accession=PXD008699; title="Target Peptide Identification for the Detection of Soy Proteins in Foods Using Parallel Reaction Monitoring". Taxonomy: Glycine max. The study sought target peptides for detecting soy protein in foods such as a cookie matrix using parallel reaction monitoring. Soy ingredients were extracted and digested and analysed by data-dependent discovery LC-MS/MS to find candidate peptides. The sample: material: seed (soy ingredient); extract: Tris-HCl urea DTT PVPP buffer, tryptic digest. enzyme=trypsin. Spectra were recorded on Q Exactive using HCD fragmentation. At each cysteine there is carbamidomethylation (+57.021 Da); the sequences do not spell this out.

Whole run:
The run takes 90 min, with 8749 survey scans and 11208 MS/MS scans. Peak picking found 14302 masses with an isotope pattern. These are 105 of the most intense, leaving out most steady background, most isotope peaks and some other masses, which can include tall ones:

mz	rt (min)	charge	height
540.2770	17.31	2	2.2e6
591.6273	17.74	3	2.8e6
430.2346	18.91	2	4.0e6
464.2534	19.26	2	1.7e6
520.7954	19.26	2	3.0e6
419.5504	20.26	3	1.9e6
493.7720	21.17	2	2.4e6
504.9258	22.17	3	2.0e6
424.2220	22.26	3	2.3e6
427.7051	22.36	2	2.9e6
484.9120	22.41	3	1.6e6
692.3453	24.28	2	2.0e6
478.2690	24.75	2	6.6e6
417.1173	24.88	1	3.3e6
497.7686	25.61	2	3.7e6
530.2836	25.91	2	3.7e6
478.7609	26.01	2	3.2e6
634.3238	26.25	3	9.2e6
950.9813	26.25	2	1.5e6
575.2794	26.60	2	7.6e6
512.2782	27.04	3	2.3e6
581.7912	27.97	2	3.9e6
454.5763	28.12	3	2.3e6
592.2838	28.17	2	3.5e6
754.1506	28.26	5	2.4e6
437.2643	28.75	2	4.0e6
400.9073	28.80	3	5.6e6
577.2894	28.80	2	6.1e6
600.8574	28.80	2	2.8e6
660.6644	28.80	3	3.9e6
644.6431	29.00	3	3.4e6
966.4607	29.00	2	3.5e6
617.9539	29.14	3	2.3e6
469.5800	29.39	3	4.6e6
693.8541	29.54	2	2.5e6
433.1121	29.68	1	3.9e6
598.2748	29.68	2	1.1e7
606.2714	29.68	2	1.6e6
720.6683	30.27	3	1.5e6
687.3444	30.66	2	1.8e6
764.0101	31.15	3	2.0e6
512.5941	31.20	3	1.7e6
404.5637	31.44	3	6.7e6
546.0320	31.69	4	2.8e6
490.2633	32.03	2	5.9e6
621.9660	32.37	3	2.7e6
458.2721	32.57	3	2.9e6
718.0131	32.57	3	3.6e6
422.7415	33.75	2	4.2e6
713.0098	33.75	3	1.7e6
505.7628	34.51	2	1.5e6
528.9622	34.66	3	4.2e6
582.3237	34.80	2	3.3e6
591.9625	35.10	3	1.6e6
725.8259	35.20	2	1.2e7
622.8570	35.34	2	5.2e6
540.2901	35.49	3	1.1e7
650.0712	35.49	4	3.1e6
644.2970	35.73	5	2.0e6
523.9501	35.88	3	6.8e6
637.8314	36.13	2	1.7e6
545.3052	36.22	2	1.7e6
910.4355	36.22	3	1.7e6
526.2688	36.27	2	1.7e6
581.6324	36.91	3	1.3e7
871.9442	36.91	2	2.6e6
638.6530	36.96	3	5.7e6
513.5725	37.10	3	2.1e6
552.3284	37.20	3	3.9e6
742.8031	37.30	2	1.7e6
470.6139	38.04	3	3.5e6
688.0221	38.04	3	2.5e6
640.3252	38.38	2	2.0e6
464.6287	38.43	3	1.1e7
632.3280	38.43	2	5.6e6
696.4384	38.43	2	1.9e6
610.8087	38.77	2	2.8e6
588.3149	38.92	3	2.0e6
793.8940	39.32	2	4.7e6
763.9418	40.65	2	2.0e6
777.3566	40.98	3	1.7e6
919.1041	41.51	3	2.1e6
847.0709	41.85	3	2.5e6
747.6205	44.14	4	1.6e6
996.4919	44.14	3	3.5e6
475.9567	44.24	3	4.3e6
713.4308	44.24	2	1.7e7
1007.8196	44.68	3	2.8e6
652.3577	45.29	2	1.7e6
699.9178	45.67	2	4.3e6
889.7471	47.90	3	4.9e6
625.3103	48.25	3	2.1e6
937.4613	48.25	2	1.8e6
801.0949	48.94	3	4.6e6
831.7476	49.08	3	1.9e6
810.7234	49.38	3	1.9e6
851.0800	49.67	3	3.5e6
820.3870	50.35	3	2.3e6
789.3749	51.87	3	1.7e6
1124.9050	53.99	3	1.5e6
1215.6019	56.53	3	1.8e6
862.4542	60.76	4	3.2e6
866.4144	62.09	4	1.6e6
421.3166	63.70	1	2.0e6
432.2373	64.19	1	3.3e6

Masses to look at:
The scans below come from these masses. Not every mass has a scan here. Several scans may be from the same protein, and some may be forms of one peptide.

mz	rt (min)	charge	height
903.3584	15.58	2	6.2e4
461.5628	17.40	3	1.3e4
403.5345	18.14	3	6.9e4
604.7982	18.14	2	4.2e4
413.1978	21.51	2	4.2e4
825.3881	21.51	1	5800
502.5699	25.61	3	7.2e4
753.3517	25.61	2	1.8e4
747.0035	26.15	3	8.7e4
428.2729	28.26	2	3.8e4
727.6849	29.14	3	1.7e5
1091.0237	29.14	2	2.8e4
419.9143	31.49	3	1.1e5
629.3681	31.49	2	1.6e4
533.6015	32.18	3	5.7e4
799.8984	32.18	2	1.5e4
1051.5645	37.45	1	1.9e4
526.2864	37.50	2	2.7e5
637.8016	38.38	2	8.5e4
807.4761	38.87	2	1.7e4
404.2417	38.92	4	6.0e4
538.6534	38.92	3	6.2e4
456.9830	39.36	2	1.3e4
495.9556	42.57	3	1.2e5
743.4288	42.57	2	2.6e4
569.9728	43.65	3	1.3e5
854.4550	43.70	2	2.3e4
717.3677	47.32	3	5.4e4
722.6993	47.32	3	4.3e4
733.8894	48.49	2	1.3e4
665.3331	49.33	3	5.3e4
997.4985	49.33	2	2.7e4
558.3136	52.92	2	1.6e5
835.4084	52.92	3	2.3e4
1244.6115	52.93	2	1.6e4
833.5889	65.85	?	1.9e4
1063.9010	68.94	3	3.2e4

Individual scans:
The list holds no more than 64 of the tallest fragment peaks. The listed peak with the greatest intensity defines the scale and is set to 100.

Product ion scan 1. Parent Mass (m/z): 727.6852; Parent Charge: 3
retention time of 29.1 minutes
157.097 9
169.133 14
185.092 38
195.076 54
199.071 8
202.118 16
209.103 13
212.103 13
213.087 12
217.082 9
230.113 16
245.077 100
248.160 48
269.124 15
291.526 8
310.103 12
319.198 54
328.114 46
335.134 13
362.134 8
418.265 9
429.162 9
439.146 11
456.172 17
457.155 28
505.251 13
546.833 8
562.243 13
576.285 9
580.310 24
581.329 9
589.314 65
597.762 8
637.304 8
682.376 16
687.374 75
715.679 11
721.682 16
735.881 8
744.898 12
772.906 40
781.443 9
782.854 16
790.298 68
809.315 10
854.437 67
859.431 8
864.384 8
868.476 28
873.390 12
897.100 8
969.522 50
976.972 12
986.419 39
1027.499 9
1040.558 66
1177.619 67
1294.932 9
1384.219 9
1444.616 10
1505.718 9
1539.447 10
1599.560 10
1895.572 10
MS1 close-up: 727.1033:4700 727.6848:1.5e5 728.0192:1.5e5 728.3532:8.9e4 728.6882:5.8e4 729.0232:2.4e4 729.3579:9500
Annotated peaks:
248.160,y2+
319.198,y3+
418.265,y4+
581.329,y5+
682.376,y6+
781.443,y7+
868.476,y8+
969.522,y9+
1040.558,y10+
1177.619,y11+
589.314,y11++
687.374,y13++
772.906,y15++
854.437,y16++
230.113,b2+
580.310,y11-H2O++
735.881,y14-NH3++
212.103,b2-H2O+
213.087,b2-NH3+
328.114,b3-NH3+
456.172,b4-H2O+
457.155,b4-NH3+
790.298,b7-H2O+
986.419,b9-H2O+
562.243,b10-H2O++
597.762,b11-H2O++
873.390,b16-H2O++
202.118,a2+
721.682,precursor-H2O+++
199.071,internal TD-H2O
209.103,internal HA
217.082,internal TD
245.077,internal DE
269.124,internal GNP
335.134,internal YGN
Peptide call: QTDEYGNPVHATSVTYVATK, 0.99

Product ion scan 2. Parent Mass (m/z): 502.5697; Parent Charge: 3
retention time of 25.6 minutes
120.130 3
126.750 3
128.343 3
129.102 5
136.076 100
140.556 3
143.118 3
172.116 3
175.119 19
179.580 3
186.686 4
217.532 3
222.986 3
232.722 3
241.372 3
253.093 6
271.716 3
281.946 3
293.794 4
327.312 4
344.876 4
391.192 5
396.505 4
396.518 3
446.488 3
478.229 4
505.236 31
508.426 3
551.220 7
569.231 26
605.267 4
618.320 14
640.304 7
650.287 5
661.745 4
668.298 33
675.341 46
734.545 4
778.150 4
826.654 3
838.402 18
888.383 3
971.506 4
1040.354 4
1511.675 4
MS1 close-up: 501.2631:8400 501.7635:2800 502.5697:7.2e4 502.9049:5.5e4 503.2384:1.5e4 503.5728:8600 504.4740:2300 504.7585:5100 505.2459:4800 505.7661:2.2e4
Annotated peaks:
175.119,y1+
391.192,y3+
505.236,y4+
618.320,y5+
675.341,y6+
838.402,y7+
253.093,b2+
569.231,b6+
668.298,b7+
888.383,b9+
551.220,b6-H2O+
650.287,b7-H2O+
640.304,a7+
136.076,imm. Y
Peptide call: DHGTTGVYGLNTDR, 0.99

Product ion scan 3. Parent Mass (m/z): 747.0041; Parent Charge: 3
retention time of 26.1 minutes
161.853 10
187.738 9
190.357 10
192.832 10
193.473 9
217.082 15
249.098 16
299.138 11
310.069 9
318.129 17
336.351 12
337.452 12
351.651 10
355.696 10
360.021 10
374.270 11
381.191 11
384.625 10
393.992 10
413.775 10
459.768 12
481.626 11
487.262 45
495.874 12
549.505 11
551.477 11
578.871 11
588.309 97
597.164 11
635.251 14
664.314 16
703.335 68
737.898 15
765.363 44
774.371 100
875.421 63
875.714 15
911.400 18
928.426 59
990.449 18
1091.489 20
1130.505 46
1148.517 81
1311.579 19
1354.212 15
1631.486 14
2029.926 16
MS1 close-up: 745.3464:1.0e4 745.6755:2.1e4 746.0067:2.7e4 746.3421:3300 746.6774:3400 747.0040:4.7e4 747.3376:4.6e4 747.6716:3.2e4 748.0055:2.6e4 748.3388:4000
Annotated peaks:
487.262,y5+
588.309,y6+
703.335,y7+
774.371,y8+
875.421,y9+
990.449,y10+
1311.579,y13+
765.363,b8+
928.426,b9+
1091.489,b10+
1148.517,b11+
249.098,b2-NH3+
635.251,b7-NH3+
318.129,b7-NH3++
911.400,b9-NH3+
1130.505,b11-H2O+
217.082,internal TD
Peptide call: QHGNTGGLYYGTDTADTGTGPR, 0.90

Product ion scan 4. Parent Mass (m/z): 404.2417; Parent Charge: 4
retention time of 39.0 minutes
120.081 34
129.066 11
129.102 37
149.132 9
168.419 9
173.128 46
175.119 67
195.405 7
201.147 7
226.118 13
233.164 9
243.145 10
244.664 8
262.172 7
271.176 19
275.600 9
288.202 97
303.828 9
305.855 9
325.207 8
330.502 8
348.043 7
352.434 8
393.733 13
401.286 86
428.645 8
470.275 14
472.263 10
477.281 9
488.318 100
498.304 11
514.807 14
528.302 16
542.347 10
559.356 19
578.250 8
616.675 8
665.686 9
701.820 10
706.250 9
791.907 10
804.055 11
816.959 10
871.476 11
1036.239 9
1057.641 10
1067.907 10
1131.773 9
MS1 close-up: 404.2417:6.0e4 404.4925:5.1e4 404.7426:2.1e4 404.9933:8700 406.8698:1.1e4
Annotated peaks:
175.119,y1+
288.202,y2+
401.286,y3+
201.147,y3++
488.318,y4+
244.664,y4++
559.356,y5+
243.145,b2+
528.302,b10++
271.176,y2-NH3+
226.118,b2-NH3+
129.066,internal AG
120.081,imm. F
Peptide call: KNKPQFLAGAASLLR, 0.90

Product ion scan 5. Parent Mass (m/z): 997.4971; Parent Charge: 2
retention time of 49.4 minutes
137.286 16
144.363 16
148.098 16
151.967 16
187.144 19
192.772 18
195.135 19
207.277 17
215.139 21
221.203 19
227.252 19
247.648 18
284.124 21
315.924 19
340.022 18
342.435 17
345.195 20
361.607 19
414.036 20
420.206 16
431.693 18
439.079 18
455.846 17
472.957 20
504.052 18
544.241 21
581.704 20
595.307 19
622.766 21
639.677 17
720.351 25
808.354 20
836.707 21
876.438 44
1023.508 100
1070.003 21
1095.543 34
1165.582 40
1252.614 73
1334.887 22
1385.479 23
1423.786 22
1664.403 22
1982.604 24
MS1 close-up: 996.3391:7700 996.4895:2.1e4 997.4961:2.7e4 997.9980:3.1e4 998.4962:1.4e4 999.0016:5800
Annotated peaks:
720.351,y6+
876.438,y8+
1023.508,y9+
1165.582,y11+
1252.614,y12+
215.139,b2+
187.144,a2+
284.124,internal GPE
Peptide call: TLMGPELSAAFGVSEDTLR, 0.90

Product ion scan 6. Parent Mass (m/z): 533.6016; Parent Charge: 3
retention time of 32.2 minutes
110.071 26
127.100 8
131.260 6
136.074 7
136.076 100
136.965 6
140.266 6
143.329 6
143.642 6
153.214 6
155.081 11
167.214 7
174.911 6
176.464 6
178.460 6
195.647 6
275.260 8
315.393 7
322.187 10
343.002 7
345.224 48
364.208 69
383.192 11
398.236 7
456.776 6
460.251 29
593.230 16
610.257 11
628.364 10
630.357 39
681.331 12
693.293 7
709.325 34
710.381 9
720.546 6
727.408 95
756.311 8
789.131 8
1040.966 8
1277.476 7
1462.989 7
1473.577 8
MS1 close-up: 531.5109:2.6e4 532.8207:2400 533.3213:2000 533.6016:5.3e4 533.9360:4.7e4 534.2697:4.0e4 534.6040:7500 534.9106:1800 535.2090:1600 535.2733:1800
Annotated peaks:
345.224,y3+
460.251,y4+
630.357,y6+
727.408,y7+
364.208,y7++
610.257,b6+
709.325,b7+
710.381,y7-NH3+
593.230,b6-NH3+
681.331,a7+
155.081,internal PG
383.192,internal PGID
110.071,imm. H
136.076,imm. Y
Peptide call: QHDATGVYPGIDIGR, 0.90

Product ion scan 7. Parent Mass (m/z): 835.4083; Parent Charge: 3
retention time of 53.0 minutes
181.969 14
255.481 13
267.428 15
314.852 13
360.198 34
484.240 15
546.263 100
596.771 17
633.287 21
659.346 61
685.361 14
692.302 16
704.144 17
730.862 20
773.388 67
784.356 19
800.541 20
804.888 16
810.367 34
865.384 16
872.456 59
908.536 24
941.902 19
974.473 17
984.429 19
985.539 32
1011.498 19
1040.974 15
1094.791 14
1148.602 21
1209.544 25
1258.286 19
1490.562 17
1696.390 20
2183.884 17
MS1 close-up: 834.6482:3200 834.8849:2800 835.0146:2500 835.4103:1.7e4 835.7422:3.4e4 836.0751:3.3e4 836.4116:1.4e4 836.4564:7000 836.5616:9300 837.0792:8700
Annotated peaks:
360.198,y3+
546.263,y5+
659.346,y6+
773.388,y7+
872.456,y8+
985.539,y9+
1148.602,y10+
810.367,b7+
1209.544,b12+
633.287,b6-CH4SO+
Peptide call: TGDLYM(+15.99)IPSGSAFYLVNIGEGQR, 0.90

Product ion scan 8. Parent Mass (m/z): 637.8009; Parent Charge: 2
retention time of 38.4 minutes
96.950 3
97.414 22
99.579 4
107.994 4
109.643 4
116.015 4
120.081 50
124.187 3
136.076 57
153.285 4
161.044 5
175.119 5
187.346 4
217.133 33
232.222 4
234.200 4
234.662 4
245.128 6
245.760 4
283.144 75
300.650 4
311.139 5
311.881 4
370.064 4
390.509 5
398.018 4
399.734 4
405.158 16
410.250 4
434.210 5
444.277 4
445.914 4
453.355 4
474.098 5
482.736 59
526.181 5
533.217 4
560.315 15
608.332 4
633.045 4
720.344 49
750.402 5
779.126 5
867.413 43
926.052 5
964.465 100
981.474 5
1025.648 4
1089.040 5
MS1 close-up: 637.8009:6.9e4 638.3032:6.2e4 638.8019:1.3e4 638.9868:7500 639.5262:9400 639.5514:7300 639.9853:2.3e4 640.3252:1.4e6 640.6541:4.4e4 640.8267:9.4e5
Annotated peaks:
175.119,y1+
560.315,y5+
720.344,y6+
867.413,y7+
434.210,y7++
964.465,y8+
482.736,y8++
311.139,b2+
283.144,a2+
217.133,internal FP-CO
245.128,internal FP
405.158,internal PFC
533.217,internal PFCQ
120.081,imm. F
136.076,imm. Y
Peptide call: YFPFCQVASR, 0.99

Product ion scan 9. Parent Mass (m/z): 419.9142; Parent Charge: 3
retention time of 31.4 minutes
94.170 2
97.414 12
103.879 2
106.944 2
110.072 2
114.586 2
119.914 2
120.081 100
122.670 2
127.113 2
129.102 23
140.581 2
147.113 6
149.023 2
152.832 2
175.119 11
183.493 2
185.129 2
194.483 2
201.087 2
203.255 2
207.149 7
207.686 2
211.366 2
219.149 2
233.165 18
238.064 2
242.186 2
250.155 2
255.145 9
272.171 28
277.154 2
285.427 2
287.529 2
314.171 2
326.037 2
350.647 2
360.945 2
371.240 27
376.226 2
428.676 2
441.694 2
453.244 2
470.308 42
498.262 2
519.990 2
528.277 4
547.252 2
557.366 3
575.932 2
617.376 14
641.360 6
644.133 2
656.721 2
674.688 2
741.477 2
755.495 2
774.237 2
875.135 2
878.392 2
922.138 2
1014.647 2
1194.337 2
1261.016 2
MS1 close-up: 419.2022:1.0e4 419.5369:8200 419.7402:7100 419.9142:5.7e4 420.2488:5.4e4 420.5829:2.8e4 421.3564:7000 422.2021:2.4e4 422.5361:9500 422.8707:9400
Annotated peaks:
175.119,y1+
272.171,y2+
371.240,y3+
470.308,y4+
617.376,y5+
242.186,b2+
641.360,b6+
255.145,y2-NH3+
120.081,imm. F
Peptide call: IKQGDVFVVPR, 0.99

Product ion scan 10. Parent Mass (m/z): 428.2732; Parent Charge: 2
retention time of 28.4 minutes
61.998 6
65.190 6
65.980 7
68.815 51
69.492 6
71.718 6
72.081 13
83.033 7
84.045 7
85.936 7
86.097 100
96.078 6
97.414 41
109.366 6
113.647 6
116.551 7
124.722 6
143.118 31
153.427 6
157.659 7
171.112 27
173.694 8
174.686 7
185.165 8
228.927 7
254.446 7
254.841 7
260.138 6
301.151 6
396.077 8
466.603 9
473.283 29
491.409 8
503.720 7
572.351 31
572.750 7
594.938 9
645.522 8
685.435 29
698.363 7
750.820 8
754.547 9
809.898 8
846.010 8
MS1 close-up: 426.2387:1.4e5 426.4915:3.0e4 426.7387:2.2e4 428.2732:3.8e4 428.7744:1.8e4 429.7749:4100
Annotated peaks:
473.283,y4+
572.351,y5+
685.435,y6+
171.112,b2+
143.118,a2+
72.081,imm. V
84.045,imm. Q-NH3
86.097,imm. L/I
Peptide call: AVIVLQGR, 0.90

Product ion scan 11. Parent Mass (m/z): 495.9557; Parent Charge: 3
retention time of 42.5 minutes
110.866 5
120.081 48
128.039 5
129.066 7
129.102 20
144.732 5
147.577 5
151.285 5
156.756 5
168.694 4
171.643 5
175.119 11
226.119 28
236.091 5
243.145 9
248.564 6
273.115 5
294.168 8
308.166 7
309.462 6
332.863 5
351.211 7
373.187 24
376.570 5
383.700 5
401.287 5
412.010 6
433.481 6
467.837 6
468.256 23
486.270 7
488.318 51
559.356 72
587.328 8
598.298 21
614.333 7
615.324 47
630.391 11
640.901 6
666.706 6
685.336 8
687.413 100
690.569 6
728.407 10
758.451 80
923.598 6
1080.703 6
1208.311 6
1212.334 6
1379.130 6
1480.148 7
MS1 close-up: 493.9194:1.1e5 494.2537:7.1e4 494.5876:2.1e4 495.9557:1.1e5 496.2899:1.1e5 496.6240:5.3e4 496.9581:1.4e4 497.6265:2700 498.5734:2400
Relative to scan 4, this peptide measures about 128.09 Da lighter. Recurring here: scan 4's y1+, y3+, y4+ and y5+.
Annotated peaks:
175.119,y1+
401.287,y3+
488.318,y4+
559.356,y5+
630.391,y6+
687.413,y7+
758.451,y8+
243.145,b2+
468.256,b4+
615.324,b5+
308.166,b5++
728.407,b6+
226.119,b2-NH3+
598.298,b5-NH3+
587.328,a5+
129.066,internal AG
373.187,internal PQF
486.270,internal PQFL
614.333,internal PQFLAG
120.081,imm. F
Peptide call: NKPQFLAGAASLLR, 0.99

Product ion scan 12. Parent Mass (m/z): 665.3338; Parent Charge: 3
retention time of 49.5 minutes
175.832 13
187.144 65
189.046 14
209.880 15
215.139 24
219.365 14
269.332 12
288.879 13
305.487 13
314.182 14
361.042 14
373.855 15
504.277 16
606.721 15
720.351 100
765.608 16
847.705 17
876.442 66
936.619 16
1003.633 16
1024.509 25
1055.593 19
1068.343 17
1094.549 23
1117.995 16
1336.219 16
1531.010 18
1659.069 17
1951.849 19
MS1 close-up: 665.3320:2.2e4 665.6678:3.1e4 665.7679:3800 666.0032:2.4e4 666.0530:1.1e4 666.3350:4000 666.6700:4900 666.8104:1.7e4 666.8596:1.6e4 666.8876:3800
The same neutral mass as scan 5, in a different charge state and at about the same time. Shared peaks include scan 5's b2+, y6+ and y8+.
Annotated peaks:
504.277,y4+
720.351,y6+
876.442,y8+
1094.549,y10+
215.139,b2+
187.144,a2+
Peptide call: TLMGPELSAAFGVSEDTLR, 0.90

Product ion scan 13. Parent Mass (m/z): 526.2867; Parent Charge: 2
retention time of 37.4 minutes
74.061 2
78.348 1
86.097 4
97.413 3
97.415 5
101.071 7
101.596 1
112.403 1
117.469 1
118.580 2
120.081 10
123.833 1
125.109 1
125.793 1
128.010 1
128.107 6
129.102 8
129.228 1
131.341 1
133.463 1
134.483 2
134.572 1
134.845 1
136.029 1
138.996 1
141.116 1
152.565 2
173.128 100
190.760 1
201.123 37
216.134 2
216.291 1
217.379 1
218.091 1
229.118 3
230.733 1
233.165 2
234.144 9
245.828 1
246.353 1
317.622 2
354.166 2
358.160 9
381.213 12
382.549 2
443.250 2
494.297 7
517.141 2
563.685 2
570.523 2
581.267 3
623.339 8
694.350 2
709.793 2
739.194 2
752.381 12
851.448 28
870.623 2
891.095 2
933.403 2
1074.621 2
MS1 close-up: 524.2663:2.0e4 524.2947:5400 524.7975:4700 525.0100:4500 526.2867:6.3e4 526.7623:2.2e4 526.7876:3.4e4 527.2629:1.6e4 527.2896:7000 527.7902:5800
Annotated peaks:
234.144,y2+
381.213,y3+
494.297,y4+
623.339,y5+
752.381,y6+
851.448,y7+
201.123,b2+
129.102,y1-H2O+
216.134,y2-H2O+
74.061,a1+
173.128,a2+
229.118,internal VE
358.160,internal VEE
86.097,imm. L/I
120.081,imm. F
Peptide call: TVVEEIFSK, 0.99

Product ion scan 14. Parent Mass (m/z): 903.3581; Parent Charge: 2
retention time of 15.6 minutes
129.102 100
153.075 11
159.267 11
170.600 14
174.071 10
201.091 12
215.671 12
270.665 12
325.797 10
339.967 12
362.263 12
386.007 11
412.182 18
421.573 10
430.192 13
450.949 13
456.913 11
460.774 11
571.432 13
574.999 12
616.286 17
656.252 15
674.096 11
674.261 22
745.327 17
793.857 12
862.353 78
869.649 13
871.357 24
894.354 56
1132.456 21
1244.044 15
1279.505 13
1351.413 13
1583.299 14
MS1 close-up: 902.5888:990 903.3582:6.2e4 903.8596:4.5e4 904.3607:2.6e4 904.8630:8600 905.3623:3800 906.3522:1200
Annotated peaks:
1132.456,y10+
674.261,b6+
656.252,b6-H2O+
894.354,precursor-H2O++
Peptide call: NNDSGWDDWGNEGSPR, 0.60

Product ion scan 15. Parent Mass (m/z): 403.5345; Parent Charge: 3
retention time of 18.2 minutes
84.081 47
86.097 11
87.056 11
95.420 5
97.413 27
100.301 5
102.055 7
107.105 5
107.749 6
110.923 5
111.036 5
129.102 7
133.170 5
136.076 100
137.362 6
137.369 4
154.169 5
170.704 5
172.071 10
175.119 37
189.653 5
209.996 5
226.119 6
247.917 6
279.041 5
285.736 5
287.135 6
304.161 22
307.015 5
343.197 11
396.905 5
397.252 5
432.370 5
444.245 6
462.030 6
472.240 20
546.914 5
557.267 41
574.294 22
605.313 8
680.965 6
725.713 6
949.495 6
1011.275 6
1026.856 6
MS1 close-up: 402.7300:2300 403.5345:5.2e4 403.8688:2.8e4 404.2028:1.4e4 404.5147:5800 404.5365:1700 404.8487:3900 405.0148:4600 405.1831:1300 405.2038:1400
Annotated peaks:
175.119,y1+
304.161,y2+
574.294,y5+
343.197,b3+
472.240,b4+
287.135,y2-NH3+
557.267,y5-NH3+
444.245,a4+
172.071,internal GN
84.081,imm. K-NH3
87.056,imm. N
102.055,imm. E
136.076,imm. Y
Peptide call: KVDEYGNVER, 0.99

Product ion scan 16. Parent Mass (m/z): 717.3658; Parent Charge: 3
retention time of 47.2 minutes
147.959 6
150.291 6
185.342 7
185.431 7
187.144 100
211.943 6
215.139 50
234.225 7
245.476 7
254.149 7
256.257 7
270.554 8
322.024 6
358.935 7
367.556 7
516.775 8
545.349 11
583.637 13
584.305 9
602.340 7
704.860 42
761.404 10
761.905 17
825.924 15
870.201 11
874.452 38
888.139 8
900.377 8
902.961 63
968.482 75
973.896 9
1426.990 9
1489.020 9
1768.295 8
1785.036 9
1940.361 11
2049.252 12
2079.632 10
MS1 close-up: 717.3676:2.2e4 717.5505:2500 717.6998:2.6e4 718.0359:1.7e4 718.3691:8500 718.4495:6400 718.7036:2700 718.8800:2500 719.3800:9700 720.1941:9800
Annotated peaks:
545.349,y4+
516.775,y9++
704.860,y13++
761.404,y14++
825.924,y15++
874.452,y16++
902.961,y17++
968.482,y18++
215.139,b2+
187.144,a2+
761.905,y14++ 13C
Peptide call: TLMGPELSAAFGVSEDTLRR, 0.90

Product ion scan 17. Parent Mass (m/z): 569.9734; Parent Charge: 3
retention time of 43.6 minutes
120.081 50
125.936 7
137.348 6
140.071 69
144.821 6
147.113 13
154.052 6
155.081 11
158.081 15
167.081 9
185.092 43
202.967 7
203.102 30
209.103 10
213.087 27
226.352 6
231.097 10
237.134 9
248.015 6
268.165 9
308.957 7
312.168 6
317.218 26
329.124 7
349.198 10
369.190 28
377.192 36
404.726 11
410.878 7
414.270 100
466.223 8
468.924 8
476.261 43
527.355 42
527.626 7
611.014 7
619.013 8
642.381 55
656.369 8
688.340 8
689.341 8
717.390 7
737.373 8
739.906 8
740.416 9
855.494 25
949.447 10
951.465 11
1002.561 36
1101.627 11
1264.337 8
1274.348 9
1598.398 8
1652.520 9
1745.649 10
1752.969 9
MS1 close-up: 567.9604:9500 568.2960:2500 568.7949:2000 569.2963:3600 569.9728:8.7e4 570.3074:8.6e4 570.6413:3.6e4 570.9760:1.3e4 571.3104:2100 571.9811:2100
Annotated peaks:
147.113,y1+
317.218,y3+
414.270,y4+
527.355,y5+
642.381,y6+
855.494,y8+
1002.561,y9+
1101.627,y10+
231.097,b2+
213.087,b2-H2O+
688.340,b7-H2O+
949.447,b9-H2O+
203.102,a2+
155.081,internal PG
209.103,internal AH
237.134,internal HV
268.165,internal LPG
377.192,internal PAAH
476.261,internal PAAHV
120.081,imm. F
Peptide call: ETPAAHVFNVDLPGLK, 0.99

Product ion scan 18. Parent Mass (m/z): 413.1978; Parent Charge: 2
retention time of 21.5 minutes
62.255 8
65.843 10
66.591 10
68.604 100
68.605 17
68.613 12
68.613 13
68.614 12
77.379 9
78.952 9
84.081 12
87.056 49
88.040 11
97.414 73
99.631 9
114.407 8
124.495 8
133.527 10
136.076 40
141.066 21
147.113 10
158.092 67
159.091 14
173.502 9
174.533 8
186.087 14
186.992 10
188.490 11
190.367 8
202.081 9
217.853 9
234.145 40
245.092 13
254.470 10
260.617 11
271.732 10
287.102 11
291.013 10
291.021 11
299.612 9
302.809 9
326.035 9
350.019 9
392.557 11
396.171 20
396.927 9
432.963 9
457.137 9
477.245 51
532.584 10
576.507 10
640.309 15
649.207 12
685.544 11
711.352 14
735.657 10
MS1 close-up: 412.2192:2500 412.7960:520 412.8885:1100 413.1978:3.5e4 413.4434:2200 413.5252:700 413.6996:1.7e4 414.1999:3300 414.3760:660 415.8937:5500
Annotated peaks:
147.113,y1+
234.145,y2+
477.245,y4+
640.309,y5+
711.352,y6+
186.087,b2+
87.056,a1+
158.092,a2+
84.081,imm. K-NH3
136.076,imm. Y
159.091,imm. W
Peptide call: NAYGWSK, 0.98

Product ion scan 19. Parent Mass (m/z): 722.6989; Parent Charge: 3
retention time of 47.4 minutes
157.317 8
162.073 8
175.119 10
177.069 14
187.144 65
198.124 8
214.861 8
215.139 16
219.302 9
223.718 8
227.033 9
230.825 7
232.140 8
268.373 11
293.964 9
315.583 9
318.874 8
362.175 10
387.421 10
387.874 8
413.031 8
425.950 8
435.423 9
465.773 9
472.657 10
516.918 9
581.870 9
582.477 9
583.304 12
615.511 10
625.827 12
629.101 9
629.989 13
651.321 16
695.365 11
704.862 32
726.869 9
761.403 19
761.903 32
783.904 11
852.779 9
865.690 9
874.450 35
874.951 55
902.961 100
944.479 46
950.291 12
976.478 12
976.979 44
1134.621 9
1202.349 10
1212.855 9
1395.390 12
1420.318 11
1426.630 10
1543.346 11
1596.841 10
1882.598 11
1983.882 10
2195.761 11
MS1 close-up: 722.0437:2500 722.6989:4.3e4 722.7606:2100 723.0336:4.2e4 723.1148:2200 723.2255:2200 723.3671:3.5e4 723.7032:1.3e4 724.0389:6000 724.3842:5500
Relative to scan 16, the neutral mass is about 16.00 Da heavier. Shared peaks include scan 16's b2+, y13++, y14++, y16++ and y17++. Shifted by that mass, divided by the ion's charge: scan 16's y18++ to 976.478.
Annotated peaks:
175.119,y1+
625.827,y11++
704.862,y13++
761.403,y14++
874.450,y16++
902.961,y17++
976.478,y18++
651.321,y18+++
215.139,b2+
362.175,b3+
944.479,y18-CH4SO++
187.144,a2+
761.903,y14++ 13C
874.951,y16++ 13C
Peptide call: TLM(+15.99)GPELSAAFGVSEDTLRR, 0.90

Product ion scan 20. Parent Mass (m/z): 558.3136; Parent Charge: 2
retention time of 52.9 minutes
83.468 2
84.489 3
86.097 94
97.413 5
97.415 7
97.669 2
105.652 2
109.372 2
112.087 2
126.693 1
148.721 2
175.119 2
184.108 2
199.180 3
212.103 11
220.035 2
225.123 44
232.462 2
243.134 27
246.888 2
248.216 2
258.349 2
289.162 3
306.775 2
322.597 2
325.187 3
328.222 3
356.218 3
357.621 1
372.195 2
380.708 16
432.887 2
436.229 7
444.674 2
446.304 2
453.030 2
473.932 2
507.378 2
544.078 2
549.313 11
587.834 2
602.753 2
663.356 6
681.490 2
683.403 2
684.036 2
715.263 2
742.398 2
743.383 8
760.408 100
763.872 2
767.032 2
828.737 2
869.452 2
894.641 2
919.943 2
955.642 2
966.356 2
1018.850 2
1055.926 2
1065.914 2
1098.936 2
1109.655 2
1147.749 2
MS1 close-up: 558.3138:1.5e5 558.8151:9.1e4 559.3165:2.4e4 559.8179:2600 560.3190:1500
Annotated peaks:
175.119,y1+
289.162,y3+
436.229,y4+
549.313,y5+
663.356,y6+
760.408,y7+
380.708,y7++
243.134,b2+
356.218,b3+
743.383,y7-NH3+
372.195,y7-NH3++
225.123,b2-H2O+
328.222,a3+
184.108,internal PN-CO
212.103,internal PN
325.187,internal IPN
86.097,imm. L/I
112.087,imm. R-NH3
Peptide call: (+42.01)-SIIPNLFGGR, 0.80; (+42.01)-SLIPNIFGGR, 0.20
The I/L forms fit the peaks equally well.

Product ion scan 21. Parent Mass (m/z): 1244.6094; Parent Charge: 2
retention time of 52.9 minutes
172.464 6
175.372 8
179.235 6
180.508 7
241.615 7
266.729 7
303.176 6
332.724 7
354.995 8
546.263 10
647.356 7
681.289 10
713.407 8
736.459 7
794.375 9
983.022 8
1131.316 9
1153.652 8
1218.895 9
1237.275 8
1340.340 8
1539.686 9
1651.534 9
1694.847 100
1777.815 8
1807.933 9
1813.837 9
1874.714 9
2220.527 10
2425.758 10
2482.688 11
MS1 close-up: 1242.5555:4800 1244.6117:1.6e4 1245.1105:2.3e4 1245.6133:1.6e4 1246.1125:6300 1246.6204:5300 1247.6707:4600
Annotated peaks:
303.176,y2+
546.263,y5+
1694.847,y16+
1807.933,y17+
681.289,b6+
794.375,b7+
Peptide call: TGDLYMIPSGSAFYLVNIGEGQR, 0.60

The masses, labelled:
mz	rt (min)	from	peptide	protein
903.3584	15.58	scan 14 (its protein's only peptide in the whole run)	NNDSGWDDWGNEGSPR (uncertain)	Arf-GAP domain-containing protein (I1L8K7), if the peptide is right (rests on one peptide)
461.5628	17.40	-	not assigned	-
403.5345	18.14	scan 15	KVDEYGNVER	LEA-2-D11
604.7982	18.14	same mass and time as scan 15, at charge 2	KVDEYGNVER	LEA-2-D11
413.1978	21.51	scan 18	NAYGWSK	Allergen Gly m Bd 28K (Q9AVK8)
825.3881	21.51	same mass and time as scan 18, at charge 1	NAYGWSK	Allergen Gly m Bd 28K (Q9AVK8)
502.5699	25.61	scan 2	DHGTTGVYGLNTDR	LEA-2-D11
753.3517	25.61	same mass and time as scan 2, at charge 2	DHGTTGVYGLNTDR	LEA-2-D11
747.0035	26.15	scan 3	QHGNTGGLYYGTDTADTGTGPR	a variant or close relative of LEA-2-D11
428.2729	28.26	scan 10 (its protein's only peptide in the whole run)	AVIVLQGR	60S ribosomal protein L27 (C6T3R4) (rests on one peptide)
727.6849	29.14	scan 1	QTDEYGNPVHATSVTYVATK	LEA-2-D11
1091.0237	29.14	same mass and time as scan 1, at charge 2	QTDEYGNPVHATSVTYVATK	LEA-2-D11
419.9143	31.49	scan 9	IKQGDVFVVPR	Allergen Gly m Bd 28K (Q9AVK8)
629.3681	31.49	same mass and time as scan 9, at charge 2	IKQGDVFVVPR	Allergen Gly m Bd 28K (Q9AVK8)
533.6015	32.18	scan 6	QHDATGVYPGIDIGR	LEA-2-D11
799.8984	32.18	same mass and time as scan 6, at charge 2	QHDATGVYPGIDIGR	LEA-2-D11
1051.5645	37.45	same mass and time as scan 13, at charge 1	TVVEEIFSK	Allergen Gly m Bd 28K (Q9AVK8)
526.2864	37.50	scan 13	TVVEEIFSK	Allergen Gly m Bd 28K (Q9AVK8)
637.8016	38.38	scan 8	YFPFCQVASR	Allergen Gly m Bd 28K (Q9AVK8)
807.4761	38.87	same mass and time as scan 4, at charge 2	KNKPQFLAGAASLLR	Allergen Gly m Bd 28K (Q9AVK8)
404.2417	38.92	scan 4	KNKPQFLAGAASLLR	Allergen Gly m Bd 28K (Q9AVK8)
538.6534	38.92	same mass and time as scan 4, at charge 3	KNKPQFLAGAASLLR	Allergen Gly m Bd 28K (Q9AVK8)
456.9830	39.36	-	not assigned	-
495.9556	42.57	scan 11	NKPQFLAGAASLLR	Allergen Gly m Bd 28K (Q9AVK8)
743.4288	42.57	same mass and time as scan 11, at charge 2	NKPQFLAGAASLLR	Allergen Gly m Bd 28K (Q9AVK8)
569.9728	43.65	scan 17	ETPAAHVFNVDLPGLK	SHSP domain-containing protein (C6T1V2)
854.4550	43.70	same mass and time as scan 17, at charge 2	ETPAAHVFNVDLPGLK	SHSP domain-containing protein (C6T1V2)
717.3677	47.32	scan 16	TLMGPELSAAFGVSEDTLRR	Allergen Gly m Bd 28K (Q9AVK8)
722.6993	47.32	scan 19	TLM(+15.99)GPELSAAFGVSEDTLRR	Allergen Gly m Bd 28K (Q9AVK8)
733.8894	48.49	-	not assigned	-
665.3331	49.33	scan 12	TLMGPELSAAFGVSEDTLR	Allergen Gly m Bd 28K (Q9AVK8)
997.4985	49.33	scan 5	TLMGPELSAAFGVSEDTLR	Allergen Gly m Bd 28K (Q9AVK8)
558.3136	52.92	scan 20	(+42.01)-SIIPNLFGGR (I or L uncertain)	SHSP domain-containing protein (C6T1V2)
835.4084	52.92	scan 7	TGDLYM(+15.99)IPSGSAFYLVNIGEGQR	Allergen Gly m Bd 28K (Q9AVK8)
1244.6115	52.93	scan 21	TGDLYMIPSGSAFYLVNIGEGQR (uncertain)	Allergen Gly m Bd 28K (Q9AVK8), if the peptide is right
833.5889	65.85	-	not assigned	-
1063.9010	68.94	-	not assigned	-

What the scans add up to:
- Scans 1, 2, 3, 6 and 15: 5 peptides of Dehydrin (LEA-2-D11, A1KR24) or of its close relatives.
- Scans 4, 5, 7, 8, 9, 11, 12, 13, 16, 18 and 19: 9 peptides of Allergen Gly m Bd 28K (Q9AVK8). These scans cover residues 119-141, 191-199, 291-297, 361-381 and 396-430 of its 476 residues. Scan 21 may belong here too.
- Scans 17 and 20: 2 peptides of SHSP domain-containing protein (LOC100500475, C6T1V2). These scans cover residues 2-11 and 56-71 of its 157 residues.